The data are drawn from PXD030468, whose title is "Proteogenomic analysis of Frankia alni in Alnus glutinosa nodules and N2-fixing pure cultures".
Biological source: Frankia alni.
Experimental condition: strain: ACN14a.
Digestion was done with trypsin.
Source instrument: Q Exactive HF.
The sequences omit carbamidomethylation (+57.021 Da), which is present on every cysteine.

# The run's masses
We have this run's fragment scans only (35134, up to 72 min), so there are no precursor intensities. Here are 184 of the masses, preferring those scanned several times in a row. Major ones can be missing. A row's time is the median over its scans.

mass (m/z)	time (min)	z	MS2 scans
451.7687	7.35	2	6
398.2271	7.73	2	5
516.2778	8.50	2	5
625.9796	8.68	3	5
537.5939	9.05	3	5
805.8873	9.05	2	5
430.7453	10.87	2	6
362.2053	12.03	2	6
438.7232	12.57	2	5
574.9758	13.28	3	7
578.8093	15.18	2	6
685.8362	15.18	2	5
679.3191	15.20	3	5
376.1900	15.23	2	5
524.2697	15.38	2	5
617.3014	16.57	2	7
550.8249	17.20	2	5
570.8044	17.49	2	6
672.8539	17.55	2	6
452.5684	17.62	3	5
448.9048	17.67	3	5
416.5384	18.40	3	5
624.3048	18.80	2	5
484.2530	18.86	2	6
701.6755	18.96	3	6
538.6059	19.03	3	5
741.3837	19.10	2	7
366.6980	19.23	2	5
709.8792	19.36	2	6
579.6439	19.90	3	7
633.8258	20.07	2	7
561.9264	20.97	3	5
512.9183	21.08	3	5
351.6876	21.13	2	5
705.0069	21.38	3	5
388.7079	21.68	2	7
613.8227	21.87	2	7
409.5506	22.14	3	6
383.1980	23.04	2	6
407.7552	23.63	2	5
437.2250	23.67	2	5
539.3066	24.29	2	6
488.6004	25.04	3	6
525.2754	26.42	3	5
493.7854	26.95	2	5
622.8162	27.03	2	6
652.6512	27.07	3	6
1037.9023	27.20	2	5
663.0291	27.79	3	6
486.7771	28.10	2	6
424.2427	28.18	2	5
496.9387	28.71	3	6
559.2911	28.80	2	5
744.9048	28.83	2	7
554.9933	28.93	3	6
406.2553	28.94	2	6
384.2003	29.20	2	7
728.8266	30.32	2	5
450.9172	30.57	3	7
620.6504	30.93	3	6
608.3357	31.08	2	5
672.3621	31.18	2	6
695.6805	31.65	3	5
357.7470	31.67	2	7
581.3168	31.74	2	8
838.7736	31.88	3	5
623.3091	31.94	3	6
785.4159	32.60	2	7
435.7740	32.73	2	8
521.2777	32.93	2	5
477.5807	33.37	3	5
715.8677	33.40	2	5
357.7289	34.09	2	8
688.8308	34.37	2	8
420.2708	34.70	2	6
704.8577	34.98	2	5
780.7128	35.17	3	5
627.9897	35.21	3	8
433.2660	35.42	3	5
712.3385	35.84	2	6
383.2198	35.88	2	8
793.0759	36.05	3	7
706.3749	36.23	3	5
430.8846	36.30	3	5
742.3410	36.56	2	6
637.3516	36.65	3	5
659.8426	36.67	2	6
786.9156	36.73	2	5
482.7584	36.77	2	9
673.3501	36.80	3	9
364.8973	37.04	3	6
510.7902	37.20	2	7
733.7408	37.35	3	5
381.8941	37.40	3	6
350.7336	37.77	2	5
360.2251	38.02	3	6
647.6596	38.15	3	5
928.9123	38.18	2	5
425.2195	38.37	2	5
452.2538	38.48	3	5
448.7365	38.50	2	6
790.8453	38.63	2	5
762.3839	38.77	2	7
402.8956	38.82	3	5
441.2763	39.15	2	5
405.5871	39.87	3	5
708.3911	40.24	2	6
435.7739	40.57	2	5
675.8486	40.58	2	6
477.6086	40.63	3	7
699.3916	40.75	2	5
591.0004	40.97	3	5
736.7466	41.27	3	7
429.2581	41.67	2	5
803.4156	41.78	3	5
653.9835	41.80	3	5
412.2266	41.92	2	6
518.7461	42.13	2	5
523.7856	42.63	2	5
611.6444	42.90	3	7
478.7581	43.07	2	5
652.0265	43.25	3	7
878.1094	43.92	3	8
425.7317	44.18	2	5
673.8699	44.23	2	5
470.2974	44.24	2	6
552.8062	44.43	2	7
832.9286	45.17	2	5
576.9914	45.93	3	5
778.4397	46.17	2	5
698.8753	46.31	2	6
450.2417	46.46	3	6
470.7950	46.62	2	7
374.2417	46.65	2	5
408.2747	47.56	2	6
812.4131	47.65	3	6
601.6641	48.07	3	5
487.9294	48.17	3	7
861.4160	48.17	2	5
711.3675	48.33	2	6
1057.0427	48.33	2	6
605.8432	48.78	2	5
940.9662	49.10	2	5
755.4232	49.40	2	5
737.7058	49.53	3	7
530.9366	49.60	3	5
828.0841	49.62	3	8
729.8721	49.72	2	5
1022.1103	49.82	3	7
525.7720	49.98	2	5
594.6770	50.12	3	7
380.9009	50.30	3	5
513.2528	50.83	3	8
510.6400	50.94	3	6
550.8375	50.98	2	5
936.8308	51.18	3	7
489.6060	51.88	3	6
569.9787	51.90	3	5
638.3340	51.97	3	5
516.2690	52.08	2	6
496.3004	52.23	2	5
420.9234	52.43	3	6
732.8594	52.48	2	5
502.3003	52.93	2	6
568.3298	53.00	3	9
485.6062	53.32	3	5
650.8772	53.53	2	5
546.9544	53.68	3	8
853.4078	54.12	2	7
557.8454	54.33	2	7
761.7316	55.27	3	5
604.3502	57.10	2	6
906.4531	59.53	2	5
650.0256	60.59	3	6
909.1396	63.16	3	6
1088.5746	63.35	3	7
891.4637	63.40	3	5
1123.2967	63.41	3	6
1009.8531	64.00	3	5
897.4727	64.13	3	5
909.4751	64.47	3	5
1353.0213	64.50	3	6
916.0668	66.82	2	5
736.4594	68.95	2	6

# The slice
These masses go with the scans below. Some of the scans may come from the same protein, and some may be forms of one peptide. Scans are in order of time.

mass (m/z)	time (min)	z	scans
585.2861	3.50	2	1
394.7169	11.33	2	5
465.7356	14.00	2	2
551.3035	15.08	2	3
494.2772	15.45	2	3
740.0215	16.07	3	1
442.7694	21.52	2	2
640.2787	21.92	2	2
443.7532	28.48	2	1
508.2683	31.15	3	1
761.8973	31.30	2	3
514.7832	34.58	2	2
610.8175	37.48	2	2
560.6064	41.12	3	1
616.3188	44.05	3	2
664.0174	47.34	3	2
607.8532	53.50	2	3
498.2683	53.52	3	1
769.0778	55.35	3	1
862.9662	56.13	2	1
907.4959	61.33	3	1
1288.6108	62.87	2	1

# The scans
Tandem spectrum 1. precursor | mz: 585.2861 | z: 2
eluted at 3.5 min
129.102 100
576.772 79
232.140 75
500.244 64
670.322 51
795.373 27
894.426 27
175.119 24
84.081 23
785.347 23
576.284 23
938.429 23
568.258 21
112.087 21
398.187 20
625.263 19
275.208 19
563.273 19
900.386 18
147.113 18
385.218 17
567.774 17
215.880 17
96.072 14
Peptide: IRDDAHTEGR
Estimated confidence: 0.99
Protein: ATP synthase subunit b (atpF, Q0RDB0)
Ions assigned: 112.087 (imm R-NH3), 175.119 (y1+), 232.140 (y2+), 385.218 (b3+), 500.244 (b4+), 576.284 (precursor-H2O++), 576.772 (precursor-NH3++), 670.322 (y6+), 785.347 (y7+), 900.386 (y8+), 938.429 (b8+)

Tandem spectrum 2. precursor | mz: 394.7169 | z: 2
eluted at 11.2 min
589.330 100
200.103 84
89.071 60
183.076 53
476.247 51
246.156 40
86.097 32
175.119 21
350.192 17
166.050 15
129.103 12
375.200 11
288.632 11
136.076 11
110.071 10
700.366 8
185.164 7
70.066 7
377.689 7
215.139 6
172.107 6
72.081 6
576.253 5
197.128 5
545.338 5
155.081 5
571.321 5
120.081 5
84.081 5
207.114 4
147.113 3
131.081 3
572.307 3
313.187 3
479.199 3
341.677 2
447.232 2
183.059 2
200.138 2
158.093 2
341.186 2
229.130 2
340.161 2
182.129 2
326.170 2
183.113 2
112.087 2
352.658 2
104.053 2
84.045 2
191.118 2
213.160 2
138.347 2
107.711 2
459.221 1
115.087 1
Peptide: AQLTEAR
Estimated confidence: 0.95
Protein: ATP synthase subunit b (atpF, Q0RDB0)
Ions assigned: 84.045 (imm E-H2O), 86.097 (imm L/I), 112.087 (imm R-NH3), 158.093 (y1-NH3+), 172.107 (a2+), 175.119 (y1+), 183.076 (b2-NH3+), 197.128 (int. LT-H2O), 200.103 (b2+), 215.139 (int. LT), 229.130 (y2-NH3+), 246.156 (y2+), 313.187 (b3+), 350.192 (y6-H2O++), 375.200 (y3+), 459.221 (y4-NH3+), 476.247 (y4+), 571.321 (y5-H2O+), 572.307 (y5-NH3+), 589.330 (y5+), 700.366 (y6-NH3+)

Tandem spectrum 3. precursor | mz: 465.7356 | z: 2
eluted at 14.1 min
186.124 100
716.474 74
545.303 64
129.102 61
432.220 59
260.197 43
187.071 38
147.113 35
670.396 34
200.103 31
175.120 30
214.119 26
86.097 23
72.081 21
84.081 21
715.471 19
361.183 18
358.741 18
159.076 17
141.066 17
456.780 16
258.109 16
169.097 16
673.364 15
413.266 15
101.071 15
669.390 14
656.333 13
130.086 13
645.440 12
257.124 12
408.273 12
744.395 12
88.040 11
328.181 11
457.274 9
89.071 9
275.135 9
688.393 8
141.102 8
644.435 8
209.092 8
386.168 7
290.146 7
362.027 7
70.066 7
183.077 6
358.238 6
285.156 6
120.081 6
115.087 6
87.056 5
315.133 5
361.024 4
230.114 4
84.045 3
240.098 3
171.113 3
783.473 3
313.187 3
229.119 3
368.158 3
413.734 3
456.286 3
Peptide: ADAQLAADR
Estimated confidence: 0.99
Protein: ATP synthase subunit b (atpF, Q0RDB0)
Ions assigned: 84.045 (imm Q-NH3), 86.097 (imm L/I), 88.040 (imm D), 101.071 (imm Q), 159.076 (a2+), 175.120 (y1+), 187.071 (b2+), 230.114 (a3+), 240.098 (b3-H2O+), 258.109 (b3+), 290.146 (y2+), 313.187 (int. AQL), 315.133 (int. DAQ), 328.181 (y6-H2O++), 361.183 (y3+), 368.158 (b4-H2O+), 386.168 (b4+), 432.220 (y4+), 545.303 (y5+), 656.333 (y6-NH3+), 673.364 (y6+), 744.395 (y7+)

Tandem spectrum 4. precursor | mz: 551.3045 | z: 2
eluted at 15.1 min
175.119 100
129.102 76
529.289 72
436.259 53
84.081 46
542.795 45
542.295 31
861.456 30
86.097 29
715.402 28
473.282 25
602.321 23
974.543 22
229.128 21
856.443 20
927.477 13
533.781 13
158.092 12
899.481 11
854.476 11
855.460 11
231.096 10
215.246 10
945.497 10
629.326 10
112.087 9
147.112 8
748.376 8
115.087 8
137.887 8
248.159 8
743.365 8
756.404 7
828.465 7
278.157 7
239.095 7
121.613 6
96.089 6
Peptide: TERIEGGIAR
Estimated confidence: 0.99
Protein: ATP synthase subunit b (atpF, Q0RDB0)
Ions assigned: 86.097 (imm L/I), 112.087 (imm R-NH3), 158.092 (y1-NH3+), 175.119 (y1+), 229.128 (y2-NH3+), 231.096 (b2+), 436.259 (y8++), 473.282 (y5+), 542.295 (precursor-H2O++), 542.795 (precursor-NH3++), 602.321 (y6+), 629.326 (b5+), 715.402 (y7+), 743.365 (b7+), 854.476 (y8-NH3+), 856.443 (b8+), 927.477 (b9+)

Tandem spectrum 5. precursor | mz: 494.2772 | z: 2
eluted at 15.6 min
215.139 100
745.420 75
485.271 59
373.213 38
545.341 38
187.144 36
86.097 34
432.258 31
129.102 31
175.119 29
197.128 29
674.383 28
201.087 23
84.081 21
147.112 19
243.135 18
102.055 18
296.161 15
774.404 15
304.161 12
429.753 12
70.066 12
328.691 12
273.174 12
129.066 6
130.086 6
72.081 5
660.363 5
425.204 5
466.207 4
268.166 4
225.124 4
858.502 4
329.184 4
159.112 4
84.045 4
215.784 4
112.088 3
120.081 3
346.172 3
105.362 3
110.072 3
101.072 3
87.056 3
Peptide: EIAEIKER
Estimated confidence: 0.99
Protein: ATP synthase subunit b (atpF, Q0RDB0)
Ions assigned: 84.045 (imm E-H2O), 84.081 (imm K-NH3), 86.097 (imm L/I), 102.055 (a1+), 112.088 (imm R-NH3), 175.119 (y1+), 201.087 (int. AE), 215.139 (a2+), 225.124 (b2-H2O+), 243.135 (b2+), 273.174 (y4++), 296.161 (b3-H2O+), 304.161 (y2+), 328.691 (y5-H2O++), 329.184 (y5-NH3++), 373.213 (y6++), 425.204 (b4-H2O+), 429.753 (y7++), 432.258 (y3+), 485.271 (precursor-H2O++), 545.341 (y4+), 674.383 (y5+), 745.420 (y6+), 858.502 (y7+)

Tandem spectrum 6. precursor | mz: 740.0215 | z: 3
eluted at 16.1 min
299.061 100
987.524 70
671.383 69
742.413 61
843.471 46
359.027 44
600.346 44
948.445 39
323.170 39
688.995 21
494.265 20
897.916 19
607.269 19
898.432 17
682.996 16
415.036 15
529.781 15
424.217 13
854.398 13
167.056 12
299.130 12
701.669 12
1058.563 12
Peptide: PGPATSSTSGSETAGSTAAAERPK
Estimated confidence: 0.90
Protein: OxPP cycle protein opcA (FRAAL4577, Q0RH16)
Ions assigned: 323.170 (b4+), 424.217 (b5+), 494.265 (y10++), 529.781 (y11++), 600.346 (y5+), 671.383 (y6+), 742.413 (y7+), 843.471 (y8+), 854.398 (y18++), 897.916 (y19++), 948.445 (y20++), 987.524 (y10+), 1058.563 (y11+)

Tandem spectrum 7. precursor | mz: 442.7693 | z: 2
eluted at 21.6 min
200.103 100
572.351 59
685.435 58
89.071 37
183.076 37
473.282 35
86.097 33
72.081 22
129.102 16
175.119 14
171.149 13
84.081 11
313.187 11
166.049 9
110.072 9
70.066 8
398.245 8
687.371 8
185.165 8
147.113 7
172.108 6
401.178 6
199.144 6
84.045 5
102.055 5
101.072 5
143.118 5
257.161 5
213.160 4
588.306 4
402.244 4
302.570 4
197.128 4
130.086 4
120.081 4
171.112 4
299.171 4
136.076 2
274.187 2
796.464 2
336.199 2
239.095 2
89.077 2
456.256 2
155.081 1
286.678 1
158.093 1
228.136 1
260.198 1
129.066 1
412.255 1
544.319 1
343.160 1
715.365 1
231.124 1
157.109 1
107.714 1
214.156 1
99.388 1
Peptide: AQIVAQVR
Estimated confidence: 0.99
Protein: ATP synthase subunit b (atpF, Q0RDB0)
Ions assigned: 72.081 (imm V), 84.045 (imm Q-NH3), 86.097 (imm L/I), 101.072 (imm Q), 143.118 (int. VA-CO), 157.109 (y1-H2O+), 158.093 (y1-NH3+), 171.112 (int. VA), 172.108 (a2+), 175.119 (y1+), 183.076 (b2-NH3+), 185.165 (int. IV-CO), 200.103 (b2+), 213.160 (int. IV), 228.136 (int. QV), 257.161 (y2-NH3+), 274.187 (y2+), 286.678 (y5++), 299.171 (int. VAQ), 313.187 (b3+), 402.244 (y3+), 412.255 (b4+), 456.256 (y4-NH3+), 473.282 (y4+), 572.351 (y5+), 685.435 (y6+), 796.464 (y7-NH3+)

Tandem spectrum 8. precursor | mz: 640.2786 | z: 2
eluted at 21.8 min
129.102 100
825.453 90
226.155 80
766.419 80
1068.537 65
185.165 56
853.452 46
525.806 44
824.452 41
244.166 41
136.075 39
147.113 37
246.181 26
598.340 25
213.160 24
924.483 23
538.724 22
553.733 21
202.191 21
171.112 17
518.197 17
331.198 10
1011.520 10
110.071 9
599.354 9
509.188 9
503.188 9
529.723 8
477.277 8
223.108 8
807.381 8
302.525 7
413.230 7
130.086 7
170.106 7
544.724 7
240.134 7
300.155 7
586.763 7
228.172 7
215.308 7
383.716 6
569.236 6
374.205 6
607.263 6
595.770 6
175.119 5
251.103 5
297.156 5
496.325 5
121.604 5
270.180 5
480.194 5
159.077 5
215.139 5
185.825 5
Peptide: unidentified
Seems to contain ions of: IVGSASPAPSAAPR (2+, m/z 640.85): 175.119 (y1+), 213.160 (b2+), 270.180 (b3+), 766.419 (y8+), 853.452 (y9+), 1011.520 (y11+), 1068.537 (y12+)

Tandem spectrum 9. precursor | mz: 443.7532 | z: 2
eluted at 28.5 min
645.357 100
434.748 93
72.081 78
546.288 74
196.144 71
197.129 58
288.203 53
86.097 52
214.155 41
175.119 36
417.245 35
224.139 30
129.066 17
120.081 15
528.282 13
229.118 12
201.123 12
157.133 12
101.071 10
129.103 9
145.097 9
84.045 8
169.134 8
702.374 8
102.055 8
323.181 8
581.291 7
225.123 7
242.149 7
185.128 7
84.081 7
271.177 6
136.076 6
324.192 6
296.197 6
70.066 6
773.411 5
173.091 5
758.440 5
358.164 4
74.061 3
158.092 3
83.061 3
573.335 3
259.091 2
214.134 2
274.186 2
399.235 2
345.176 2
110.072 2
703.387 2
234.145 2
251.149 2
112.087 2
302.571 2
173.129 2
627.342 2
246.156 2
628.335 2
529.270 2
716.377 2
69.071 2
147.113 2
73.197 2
Peptide: QIVEELR
Estimated confidence: 0.99
Protein: ATP synthase subunit b (atpF, Q0RDB0)
Ions assigned: 72.081 (imm V), 84.045 (imm E-H2O), 86.097 (imm L/I), 101.071 (a1+), 102.055 (imm E), 112.087 (imm R-NH3), 158.092 (y1-NH3+), 175.119 (y1+), 201.123 (int. VE-CO), 214.155 (a2+), 224.139 (b2-H2O+), 225.123 (b2-NH3+), 229.118 (int. VE), 242.149 (b2+), 259.091 (int. EE), 271.177 (y2-NH3+), 288.203 (y2+), 323.181 (y5++), 324.192 (b3-NH3+), 399.235 (y3-H2O+), 417.245 (y3+), 434.748 (precursor-H2O++), 528.282 (y4-H2O+), 546.288 (y4+), 581.291 (b5-H2O+), 627.342 (y5-H2O+), 628.335 (y5-NH3+), 645.357 (y5+), 758.440 (y6+)

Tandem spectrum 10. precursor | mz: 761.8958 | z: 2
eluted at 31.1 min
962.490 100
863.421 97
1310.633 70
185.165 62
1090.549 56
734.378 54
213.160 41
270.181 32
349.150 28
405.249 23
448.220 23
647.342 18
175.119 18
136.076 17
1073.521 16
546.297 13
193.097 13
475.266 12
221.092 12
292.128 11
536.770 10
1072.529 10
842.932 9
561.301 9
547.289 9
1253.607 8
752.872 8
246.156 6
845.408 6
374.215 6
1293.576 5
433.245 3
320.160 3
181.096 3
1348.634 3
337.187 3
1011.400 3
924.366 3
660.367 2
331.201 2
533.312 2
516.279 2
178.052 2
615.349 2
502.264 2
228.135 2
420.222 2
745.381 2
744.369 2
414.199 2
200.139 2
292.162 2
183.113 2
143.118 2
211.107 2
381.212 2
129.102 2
Peptide: IVGYQVESTATQAR
Estimated confidence: 0.99
Protein: ATP synthase subunit b (atpF, Q0RDB0)
Ions assigned: 136.076 (imm Y), 175.119 (y1+), 185.165 (a2+), 193.097 (int. GY-CO), 200.139 (int. QV-CO), 213.160 (b2+), 221.092 (int. GY), 228.135 (int. QV), 246.156 (y2+), 270.181 (b3+), 292.128 (int. YQ), 320.160 (int. VGY), 349.150 (int. GYQ), 374.215 (y3+), 405.249 (a4+), 433.245 (b4+), 448.220 (int. VGYQ), 475.266 (y4+), 536.770 (y10-H2O++), 546.297 (y5+), 561.301 (b5+), 647.342 (y6+), 660.367 (b6+), 734.378 (y7+), 845.408 (y8-H2O+), 863.421 (y8+), 962.490 (y9+), 1072.529 (y10-H2O+), 1073.521 (y10-NH3+), 1090.549 (y10+), 1253.607 (y11+), 1310.633 (y12+)

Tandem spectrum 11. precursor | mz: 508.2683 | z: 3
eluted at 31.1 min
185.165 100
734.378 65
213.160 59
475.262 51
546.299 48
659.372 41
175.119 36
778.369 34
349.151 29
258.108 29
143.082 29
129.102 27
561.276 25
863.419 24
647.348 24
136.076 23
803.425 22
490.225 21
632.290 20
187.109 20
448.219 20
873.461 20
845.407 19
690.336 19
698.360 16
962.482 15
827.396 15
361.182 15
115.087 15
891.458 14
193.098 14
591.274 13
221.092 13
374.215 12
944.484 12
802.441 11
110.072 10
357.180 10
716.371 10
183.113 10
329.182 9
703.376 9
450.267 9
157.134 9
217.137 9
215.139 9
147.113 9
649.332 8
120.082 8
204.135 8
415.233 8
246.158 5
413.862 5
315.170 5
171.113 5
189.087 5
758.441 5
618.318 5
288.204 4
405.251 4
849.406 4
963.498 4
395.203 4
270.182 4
The same neutral mass as scan 10, in a different charge state and at about the same time. Recurring here: scan 10's y2+, y3+, y4+, y5+, y6+, y7+, y8+ and y9+.
Peptide: IVGYQVESTATQAR
Estimated confidence: 0.99
Protein: ATP synthase subunit b (atpF, Q0RDB0)
Ions assigned: 136.076 (imm Y), 175.119 (y1+), 185.165 (a2+), 189.087 (int. ST), 193.098 (int. GY-CO), 213.160 (b2+), 221.092 (int. GY), 246.158 (y2+), 270.182 (b3+), 315.170 (y6-H2O++), 349.151 (int. GYQ), 374.215 (y3+), 415.233 (b4-H2O+), 448.219 (int. VGYQ), 475.262 (y4+), 546.299 (y5+), 647.348 (y6+), 716.371 (y7-H2O+), 734.378 (y7+), 845.407 (y8-H2O+), 863.419 (y8+), 944.484 (y9-H2O+), 962.482 (y9+)
Looks chimeric with: LSRYEELAAEADR (3+, m/z 508.26): 361.182 (y3+), 490.225 (y4+), 649.332 (b5+), 778.369 (b6+), 891.458 (b7+)

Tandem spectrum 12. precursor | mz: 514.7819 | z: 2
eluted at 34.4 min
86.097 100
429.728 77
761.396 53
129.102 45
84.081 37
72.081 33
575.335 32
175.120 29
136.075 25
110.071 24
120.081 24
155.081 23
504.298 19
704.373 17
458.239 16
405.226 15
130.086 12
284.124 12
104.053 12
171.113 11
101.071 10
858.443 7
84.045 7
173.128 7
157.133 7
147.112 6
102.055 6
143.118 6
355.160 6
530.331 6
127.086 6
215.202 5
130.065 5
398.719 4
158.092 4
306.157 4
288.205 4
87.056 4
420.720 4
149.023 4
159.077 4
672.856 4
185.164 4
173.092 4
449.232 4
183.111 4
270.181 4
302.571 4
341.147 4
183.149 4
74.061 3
Peptide: LGPGEAVVMR
Estimated confidence: 0.99
Protein: OxPP cycle protein opcA (FRAAL4577, Q0RH16)
Ions assigned: 72.081 (imm V), 84.045 (imm E-H2O), 86.097 (imm L/I), 102.055 (imm E), 104.053 (imm M), 127.086 (int. GP-CO), 143.118 (a2+), 155.081 (int. GP), 158.092 (y1-NH3+), 171.113 (b2+), 175.120 (y1+), 270.181 (int. AVV), 284.124 (int. PGE), 306.157 (y2+), 341.147 (int. GPGE), 355.160 (int. PGEA), 405.226 (y3+), 420.720 (y8-H2O++), 429.728 (y8++), 449.232 (y9-H2O++), 458.239 (y9++), 504.298 (y4+), 575.335 (y5+), 704.373 (y6+), 761.396 (y7+), 858.443 (y8+)

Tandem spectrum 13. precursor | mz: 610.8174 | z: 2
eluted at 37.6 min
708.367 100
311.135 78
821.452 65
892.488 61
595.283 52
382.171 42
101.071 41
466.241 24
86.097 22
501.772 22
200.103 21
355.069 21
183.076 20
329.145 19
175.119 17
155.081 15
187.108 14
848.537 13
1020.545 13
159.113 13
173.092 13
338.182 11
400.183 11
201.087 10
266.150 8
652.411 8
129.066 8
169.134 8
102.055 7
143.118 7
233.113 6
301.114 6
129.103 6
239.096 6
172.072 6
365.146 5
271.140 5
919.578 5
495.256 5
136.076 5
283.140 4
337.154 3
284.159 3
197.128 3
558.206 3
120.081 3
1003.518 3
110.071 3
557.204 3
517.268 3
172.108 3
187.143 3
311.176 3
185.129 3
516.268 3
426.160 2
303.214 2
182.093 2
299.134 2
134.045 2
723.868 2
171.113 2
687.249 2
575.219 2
Peptide: EAQALLEQYR
Estimated confidence: 0.99
Protein: ATP synthase subunit b (atpF, Q0RDB0)
Ions assigned: 86.097 (imm L/I), 101.071 (imm Q), 102.055 (a1+), 136.076 (imm Y), 172.108 (int. AQ-CO), 173.092 (a2+), 175.119 (y1+), 183.076 (b2-H2O+), 185.129 (int. AL), 200.103 (int. AQ), 201.087 (b2+), 271.140 (int. AQA), 311.135 (b3-H2O+), 329.145 (b3+), 338.182 (y2+), 382.171 (b4-H2O+), 400.183 (b4+), 466.241 (y3+), 495.256 (b5-H2O+), 501.772 (y8-H2O++), 595.283 (y4+), 708.367 (y5+), 821.452 (y6+), 892.488 (y7+), 1003.518 (y8-NH3+), 1020.545 (y8+)
Looks chimeric with: NGEAPVPIVAPR (2+, m/z 610.34): 172.072 (b2+), 301.114 (b3+), 652.411 (y6+), 848.537 (y8+), 919.578 (y9+)

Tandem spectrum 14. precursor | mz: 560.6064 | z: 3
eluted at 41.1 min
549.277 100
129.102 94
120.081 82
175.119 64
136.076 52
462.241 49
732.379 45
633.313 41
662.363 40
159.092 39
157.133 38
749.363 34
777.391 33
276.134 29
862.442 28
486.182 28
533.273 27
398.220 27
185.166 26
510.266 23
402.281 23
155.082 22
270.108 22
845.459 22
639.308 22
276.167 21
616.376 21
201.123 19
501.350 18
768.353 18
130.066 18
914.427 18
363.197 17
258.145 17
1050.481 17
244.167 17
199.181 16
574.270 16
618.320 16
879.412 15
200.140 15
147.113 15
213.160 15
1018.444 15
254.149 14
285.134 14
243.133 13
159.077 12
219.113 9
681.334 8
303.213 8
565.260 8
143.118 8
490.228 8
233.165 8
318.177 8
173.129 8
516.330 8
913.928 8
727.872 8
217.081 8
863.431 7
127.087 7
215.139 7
Peptide: AKDFAPGDTDLSWTR
Estimated confidence: 0.99
Protein: OxPP cycle protein opcA (FRAAL4577, Q0RH16)
Ions assigned: 120.081 (imm F), 159.092 (imm W), 175.119 (y1+), 200.140 (b2+), 270.108 (int. PGD), 276.167 (y2+), 486.182 (int. PGDTD), 533.273 (b5+), 549.277 (y4+), 574.270 (y10++), 662.363 (y5+), 777.391 (y6+), 1018.444 (b10+), 1050.481 (y9+)
Looks chimeric with: FHLPGETEEEFSTR (3+, m/z 560.26): 285.134 (b2+), 363.197 (y3+), 398.220 (b3+), 510.266 (y4+), 639.308 (y5+), 681.334 (b6+), 768.353 (y6+)

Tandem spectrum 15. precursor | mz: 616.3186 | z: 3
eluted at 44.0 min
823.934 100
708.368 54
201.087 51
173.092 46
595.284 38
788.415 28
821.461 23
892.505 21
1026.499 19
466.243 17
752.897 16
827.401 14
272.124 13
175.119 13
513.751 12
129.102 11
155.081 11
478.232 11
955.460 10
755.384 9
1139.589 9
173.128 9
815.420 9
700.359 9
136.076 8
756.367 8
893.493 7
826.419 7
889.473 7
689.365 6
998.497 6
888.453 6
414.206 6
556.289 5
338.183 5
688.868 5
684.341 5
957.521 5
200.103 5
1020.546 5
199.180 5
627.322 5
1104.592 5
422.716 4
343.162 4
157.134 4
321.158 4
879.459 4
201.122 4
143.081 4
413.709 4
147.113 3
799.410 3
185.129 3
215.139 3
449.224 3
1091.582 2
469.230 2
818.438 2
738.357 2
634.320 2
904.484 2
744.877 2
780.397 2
Relative to scan 13, the neutral mass is about 626.31 Da heavier. Recurring here: scan 13's y1+, y2+, y3+, y4+, y5+, y6+ and y8+. Shifted by that mass: scan 13's b2+ to 827.401 (b8+ here), b3+ to 955.460 (b9+ here), b4+ to 1026.499 (b10+ here).
Peptide: AEAAQREAQALLEQYR
Estimated confidence: 0.99
Protein: ATP synthase subunit b (atpF, Q0RDB0)
Ions assigned: 136.076 (imm Y), 143.081 (int. AA), 157.134 (int. AL-CO), 173.092 (a2+), 175.119 (y1+), 185.129 (int. AL), 200.103 (int. AQ), 201.087 (b2+), 272.124 (b3+), 321.158 (y2-NH3+), 338.183 (y2+), 343.162 (b4+), 414.206 (b8++), 466.243 (y3+), 469.230 (b9-H2O++), 478.232 (b9++), 513.751 (b10++), 595.284 (y4+), 627.322 (b6+), 688.868 (y11++), 689.365 (y11++ iso1), 708.368 (y5+), 738.357 (b7-H2O+), 752.897 (y12++), 755.384 (b14++), 756.367 (b7+), 788.415 (y13++), 799.410 (a8+), 815.420 (y14-NH3++), 821.461 (y6+), 823.934 (y14++), 827.401 (b8+), 879.459 (y15-H2O++), 888.453 (y15++), 955.460 (b9+), 998.497 (a10+), 1020.546 (y8+), 1026.499 (b10+), 1091.582 (y9+), 1139.589 (b11+)

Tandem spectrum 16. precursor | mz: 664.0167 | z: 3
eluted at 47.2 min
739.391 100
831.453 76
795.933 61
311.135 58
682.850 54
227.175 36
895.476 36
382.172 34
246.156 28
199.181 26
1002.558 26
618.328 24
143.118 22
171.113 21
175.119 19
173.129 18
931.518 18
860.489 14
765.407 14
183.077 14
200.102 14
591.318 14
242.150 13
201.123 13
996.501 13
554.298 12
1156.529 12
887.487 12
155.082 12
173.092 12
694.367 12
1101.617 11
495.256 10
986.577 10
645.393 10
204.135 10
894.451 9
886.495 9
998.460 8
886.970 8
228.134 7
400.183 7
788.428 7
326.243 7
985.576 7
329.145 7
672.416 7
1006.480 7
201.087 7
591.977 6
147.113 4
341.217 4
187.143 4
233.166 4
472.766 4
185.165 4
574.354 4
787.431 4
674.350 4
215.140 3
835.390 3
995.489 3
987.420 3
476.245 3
Compared with scan 13, this peptide measures about 769.41 Da heavier. Recurring here: that scan's b2+, b3+, b4+ and y1+.
Peptide: EAQALLEQYRAQLTEAR
Estimated confidence: 0.99
Protein: ATP synthase subunit b (atpF, Q0RDB0)
Ions assigned: 173.092 (a2+), 175.119 (y1+), 183.077 (b2-H2O+), 187.143 (int. LT-CO), 199.181 (int. LL-CO), 200.102 (int. AQ), 201.087 (b2+), 215.140 (int. LT), 227.175 (int. LL), 242.150 (int. QL), 246.156 (y2+), 311.135 (b3-H2O+), 329.145 (b3+), 382.172 (b4-H2O+), 400.183 (b4+), 472.766 (y8++), 476.245 (y4+), 495.256 (b5-H2O+), 554.298 (y9++), 618.328 (y10++), 682.850 (y11++), 739.391 (y12++), 788.428 (y7+), 795.933 (y13++), 831.453 (y14++), 886.970 (y15-NH3++), 895.476 (y15++)

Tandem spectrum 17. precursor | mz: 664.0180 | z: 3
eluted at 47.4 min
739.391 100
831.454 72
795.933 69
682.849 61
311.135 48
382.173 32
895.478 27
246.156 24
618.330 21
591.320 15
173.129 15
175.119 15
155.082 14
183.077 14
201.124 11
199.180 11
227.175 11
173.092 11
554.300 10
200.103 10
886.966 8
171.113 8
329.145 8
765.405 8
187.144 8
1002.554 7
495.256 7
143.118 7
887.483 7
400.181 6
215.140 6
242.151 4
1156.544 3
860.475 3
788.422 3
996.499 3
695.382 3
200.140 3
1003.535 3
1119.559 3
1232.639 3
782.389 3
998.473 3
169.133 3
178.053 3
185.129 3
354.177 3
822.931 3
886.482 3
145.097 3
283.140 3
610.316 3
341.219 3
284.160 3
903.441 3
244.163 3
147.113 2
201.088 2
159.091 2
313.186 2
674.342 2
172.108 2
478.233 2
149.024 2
The same precursor as scan 16 and at about the same time. Recurring here: scan 16's y7+, y9++, y10++, y11++, y12++, y13++, y14++ and y15++.
Peptide: EAQALLEQYRAQLTEAR
Estimated confidence: 0.99
Protein: ATP synthase subunit b (atpF, Q0RDB0)
Ions assigned: 172.108 (int. AQ-CO), 173.092 (a2+), 175.119 (y1+), 183.077 (b2-H2O+), 185.129 (int. AL), 187.144 (int. LT-CO), 199.180 (int. LL-CO), 200.103 (int. AQ), 201.088 (b2+), 215.140 (int. LT), 227.175 (int. LL), 242.151 (int. QL), 246.156 (y2+), 311.135 (b3-H2O+), 313.186 (int. QAL), 329.145 (b3+), 382.173 (b4-H2O+), 400.181 (b4+), 495.256 (b5-H2O+), 554.300 (y9++), 618.330 (y10++), 674.342 (y11-NH3++), 682.849 (y11++), 739.391 (y12++), 788.422 (y7+), 795.933 (y13++), 822.931 (y14-NH3++), 831.454 (y14++), 886.482 (y15-H2O++), 886.966 (y15-NH3++), 895.478 (y15++)

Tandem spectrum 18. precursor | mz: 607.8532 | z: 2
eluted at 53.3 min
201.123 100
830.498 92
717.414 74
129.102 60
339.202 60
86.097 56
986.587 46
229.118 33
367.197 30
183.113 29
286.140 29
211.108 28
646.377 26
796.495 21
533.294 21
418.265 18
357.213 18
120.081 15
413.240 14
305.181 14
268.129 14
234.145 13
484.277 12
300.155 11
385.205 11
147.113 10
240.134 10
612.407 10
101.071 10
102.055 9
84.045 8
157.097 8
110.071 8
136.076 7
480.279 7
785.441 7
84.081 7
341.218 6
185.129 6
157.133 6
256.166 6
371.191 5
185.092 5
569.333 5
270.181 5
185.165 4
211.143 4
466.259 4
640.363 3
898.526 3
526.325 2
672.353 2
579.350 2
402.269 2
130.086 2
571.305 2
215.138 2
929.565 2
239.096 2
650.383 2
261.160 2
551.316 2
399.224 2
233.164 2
Peptide: EVGVIAIDLASK
Estimated confidence: 0.99
Protein: ATP synthase subunit b (atpF, Q0RDB0)
Ions assigned: 84.045 (imm E-H2O), 84.081 (imm K-NH3), 86.097 (imm L/I), 102.055 (a1+), 129.102 (y1-H2O+), 130.086 (y1-NH3+), 147.113 (y1+), 157.097 (int. VG), 157.133 (int. IA-CO), 185.129 (int. IA), 201.123 (a2+), 211.108 (b2-H2O+), 229.118 (b2+), 234.145 (y2+), 256.166 (int. VGV), 268.129 (b3-H2O+), 270.181 (int. GVI), 286.140 (b3+), 300.155 (int. AID), 305.181 (y3+), 341.218 (int. GVIA), 357.213 (a4+), 367.197 (b4-H2O+), 385.205 (b4+), 413.240 (int. IAID), 418.265 (y4+), 480.279 (b5-H2O+), 533.294 (y5+), 551.316 (b6-H2O+), 569.333 (b6+), 646.377 (y6+), 717.414 (y7+), 830.498 (y8+), 929.565 (y9+), 986.587 (y10+)

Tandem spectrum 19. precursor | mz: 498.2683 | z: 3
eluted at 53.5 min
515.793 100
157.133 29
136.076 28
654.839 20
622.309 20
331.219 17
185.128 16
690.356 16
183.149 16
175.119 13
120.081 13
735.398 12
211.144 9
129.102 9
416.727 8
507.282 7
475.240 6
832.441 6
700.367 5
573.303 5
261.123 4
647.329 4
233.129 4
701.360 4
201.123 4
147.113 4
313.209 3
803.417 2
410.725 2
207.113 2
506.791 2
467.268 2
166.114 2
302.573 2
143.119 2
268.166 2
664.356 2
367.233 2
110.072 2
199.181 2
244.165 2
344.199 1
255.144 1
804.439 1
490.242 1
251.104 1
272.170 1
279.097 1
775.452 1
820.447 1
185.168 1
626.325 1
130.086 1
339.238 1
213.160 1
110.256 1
Peptide: IAYDPLGVFADRR
Estimated confidence: 0.99
Protein: OxPP cycle protein opcA (FRAAL4577, Q0RH16)
Ions assigned: 120.081 (imm F), 136.076 (imm Y), 157.133 (a2+), 166.114 (y2++), 175.119 (y1+), 183.149 (int. PL-CO), 185.128 (b2+), 211.144 (int. PL), 251.104 (int. YD-CO), 268.166 (int. PLG), 279.097 (int. YD), 313.209 (y2-H2O+), 331.219 (y2+), 367.233 (int. PLGV), 410.725 (y7++), 467.268 (y8++), 490.242 (int. FADR), 506.791 (y9-H2O++), 507.282 (y9-NH3++), 515.793 (y9++), 573.303 (y10++), 647.329 (y5-NH3+), 654.839 (y11++), 664.356 (y5+), 690.356 (y12++), 803.417 (y7-NH3+), 820.447 (y7+)

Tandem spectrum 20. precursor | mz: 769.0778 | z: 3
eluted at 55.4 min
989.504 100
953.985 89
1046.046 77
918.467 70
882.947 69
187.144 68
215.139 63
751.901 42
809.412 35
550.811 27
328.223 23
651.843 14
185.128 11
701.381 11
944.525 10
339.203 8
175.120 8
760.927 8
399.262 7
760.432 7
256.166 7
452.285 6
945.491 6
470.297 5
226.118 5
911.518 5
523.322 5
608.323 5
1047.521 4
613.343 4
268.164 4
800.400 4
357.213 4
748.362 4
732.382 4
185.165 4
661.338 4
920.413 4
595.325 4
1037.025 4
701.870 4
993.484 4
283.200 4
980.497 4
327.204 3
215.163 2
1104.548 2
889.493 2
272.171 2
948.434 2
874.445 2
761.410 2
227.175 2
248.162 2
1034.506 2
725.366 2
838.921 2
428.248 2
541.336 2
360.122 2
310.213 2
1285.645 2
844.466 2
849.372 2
Peptide: TLLAAAFDTVSDRPGSAVITSGR
Estimated confidence: 0.98
Protein: OxPP cycle protein opcA (FRAAL4577, Q0RH16)
Ions assigned: 175.120 (y1+), 185.128 (int. LA), 187.144 (a2+), 215.139 (b2+), 227.175 (int. LL), 256.166 (int. LAA), 310.213 (b3-H2O+), 327.204 (int. LAAA), 328.223 (b3+), 399.262 (b4+), 452.285 (b5-H2O+), 470.297 (b5+), 523.322 (b6-H2O+), 541.336 (b6+), 550.811 (y11++), 608.323 (y12++), 651.843 (y13++), 701.381 (y14++), 751.901 (y15++), 809.412 (y16++), 882.947 (y17++), 918.467 (y18++), 944.525 (y10+), 953.985 (y19++), 980.497 (y20-H2O++), 989.504 (y20++), 1046.046 (y21++), 1285.645 (y13-NH3+)

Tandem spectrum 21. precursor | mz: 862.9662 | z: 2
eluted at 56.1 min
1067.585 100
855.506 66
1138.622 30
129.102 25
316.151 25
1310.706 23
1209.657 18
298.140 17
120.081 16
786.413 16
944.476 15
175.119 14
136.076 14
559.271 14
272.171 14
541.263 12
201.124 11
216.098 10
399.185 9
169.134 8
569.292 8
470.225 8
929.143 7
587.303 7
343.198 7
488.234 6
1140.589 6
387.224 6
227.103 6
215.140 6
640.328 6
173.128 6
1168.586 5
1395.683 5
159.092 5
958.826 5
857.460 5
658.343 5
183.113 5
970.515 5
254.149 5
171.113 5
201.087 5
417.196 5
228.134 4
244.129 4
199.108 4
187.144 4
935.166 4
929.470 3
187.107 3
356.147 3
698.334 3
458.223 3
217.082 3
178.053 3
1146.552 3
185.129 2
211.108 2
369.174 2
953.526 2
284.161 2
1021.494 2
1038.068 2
Peptide: VTDVTAAPDPLAALSQR
Estimated confidence: 0.99
Protein: OxPP cycle protein opcA (FRAAL4577, Q0RH16)
Ions assigned: 173.128 (a2+), 175.119 (y1+), 183.113 (b2-H2O+), 185.129 (int. LA), 201.124 (b2+), 216.098 (int. SQ), 217.082 (int. TD), 244.129 (int. TAA), 298.140 (b3-H2O+), 316.151 (b3+), 343.198 (int. VTAA), 417.196 (int. TDVT), 569.292 (b6-H2O+), 587.303 (b6+), 640.328 (b7-H2O+), 658.343 (b7+), 855.506 (y8+), 1067.585 (y10+), 1138.622 (y11+), 1209.657 (y12+), 1310.706 (y13+)

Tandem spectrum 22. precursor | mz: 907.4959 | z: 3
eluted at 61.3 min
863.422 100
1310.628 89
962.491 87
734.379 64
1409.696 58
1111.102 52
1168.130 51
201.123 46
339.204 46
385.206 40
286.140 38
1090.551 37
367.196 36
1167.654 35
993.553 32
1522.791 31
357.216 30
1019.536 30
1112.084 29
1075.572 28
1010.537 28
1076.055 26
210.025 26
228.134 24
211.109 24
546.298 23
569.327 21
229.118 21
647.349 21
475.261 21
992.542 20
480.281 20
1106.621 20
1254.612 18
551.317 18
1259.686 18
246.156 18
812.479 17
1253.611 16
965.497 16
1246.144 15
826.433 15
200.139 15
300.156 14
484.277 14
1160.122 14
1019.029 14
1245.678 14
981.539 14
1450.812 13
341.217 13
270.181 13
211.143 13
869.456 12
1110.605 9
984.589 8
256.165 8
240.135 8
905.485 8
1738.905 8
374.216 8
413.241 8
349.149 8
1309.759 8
Peptide: EVGVIAIDLASKIVGYQVESTATQAR picked at isotope +2
Estimated confidence: 0.99
Protein: ATP synthase subunit b (atpF, Q0RDB0)
Ions assigned: 200.139 (int. QV-CO), 201.123 (a2+), 211.109 (b2-H2O+), 228.134 (int. QV), 229.118 (b2+), 246.156 (y2+), 256.165 (int. VGV), 270.181 (int. GVI), 286.140 (b3+), 300.156 (int. AID), 341.217 (int. GVIA), 349.149 (int. GYQ), 367.196 (b4-H2O+), 374.216 (y3+), 385.206 (b4+), 413.241 (int. IAID), 475.261 (y4+), 480.281 (b5-H2O+), 546.298 (y5+), 551.317 (b6-H2O+), 569.327 (b6+), 647.349 (y6+), 734.379 (y7+), 863.422 (y8+), 869.456 (y16++), 962.491 (y9+), 1010.537 (y19-NH3++), 1019.029 (y19++), 1019.536 (y19++ iso1), 1075.572 (y20++), 1090.551 (y10+), 1111.102 (y21++), 1167.654 (y22++), 1245.678 (y24++), 1253.611 (y11+), 1254.612 (y11+ iso1), 1309.759 (b13+), 1310.628 (y12+), 1409.696 (y13+), 1522.791 (y14+)

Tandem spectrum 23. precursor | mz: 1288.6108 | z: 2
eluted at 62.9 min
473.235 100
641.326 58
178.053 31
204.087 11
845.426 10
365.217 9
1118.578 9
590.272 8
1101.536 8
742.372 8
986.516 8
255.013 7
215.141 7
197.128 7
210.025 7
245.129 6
Peptide: LVDDFIAALDNSAEGAGSSTPAPVGSGG picked at isotope +1
Estimated confidence: 0.55
Close rivals: LVDDFIAALDN(deam)SAEGAGSSTPAPVGSGG (confidence 0.05)
Deamidation and a 13C precursor both add about 1 Da.
Protein: ATP synthase subunit b (atpF, Q0RDB0), if the peptide is right
Ions assigned, assuming the first: 197.128 (int. PV), 365.217 (int. PAPV), 473.235 (y6+), 590.272 (b5+), 641.326 (y8+), 742.372 (y9+), 845.426 (b8+), 1101.536 (y14+)

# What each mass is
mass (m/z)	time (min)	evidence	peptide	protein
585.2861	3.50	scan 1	IRDDAHTEGR	atpF
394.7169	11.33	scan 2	AQLTEAR	atpF
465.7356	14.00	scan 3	ADAQLAADR	atpF
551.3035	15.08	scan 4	TERIEGGIAR	atpF
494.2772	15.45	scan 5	EIAEIKER	atpF
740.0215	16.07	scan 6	PGPATSSTSGSETAGSTAAAERPK	OxPP cycle protein opcA (Q0RH16)
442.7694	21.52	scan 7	AQIVAQVR	atpF
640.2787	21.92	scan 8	unknown	-
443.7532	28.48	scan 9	QIVEELR	atpF
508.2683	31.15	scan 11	IVGYQVESTATQAR	atpF
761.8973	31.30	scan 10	IVGYQVESTATQAR	atpF
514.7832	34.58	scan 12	LGPGEAVVMR	OxPP cycle protein opcA (Q0RH16)
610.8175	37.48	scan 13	EAQALLEQYR	atpF
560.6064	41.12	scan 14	AKDFAPGDTDLSWTR	OxPP cycle protein opcA (Q0RH16)
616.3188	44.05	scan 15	AEAAQREAQALLEQYR	atpF
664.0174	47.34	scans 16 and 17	EAQALLEQYRAQLTEAR	atpF
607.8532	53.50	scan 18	EVGVIAIDLASK	atpF
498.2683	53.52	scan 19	IAYDPLGVFADRR	OxPP cycle protein opcA (Q0RH16)
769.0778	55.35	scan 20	TLLAAAFDTVSDRPGSAVITSGR	OxPP cycle protein opcA (Q0RH16)
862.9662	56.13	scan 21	VTDVTAAPDPLAALSQR	OxPP cycle protein opcA (Q0RH16)
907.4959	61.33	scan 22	EVGVIAIDLASKIVGYQVESTATQAR picked at isotope +2	atpF
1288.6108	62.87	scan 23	LVDDFIAALDNSAEGAGSSTPAPVGSGG picked at isotope +1 (uncertain)	atpF, if the peptide is right

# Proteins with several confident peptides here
- Scans 1, 2, 3, 4, 5, 7, 9, 10, 11, 13, 15, 16, 17, 18 and 22: 13 peptides of ATP synthase subunit b (atpF, Q0RDB0). These scans cover residues 59-91, 97-113, 119-143 and 145-170 of its 198 residues. Scan 23 may belong here too.
- Scans 6, 12, 14, 19, 20 and 21: 6 peptides of OxPP cycle protein opcA (FRAAL4577, Q0RH16). These scans cover residues 86-95, 130-174, 180-202 and 374-397 of its 401 residues.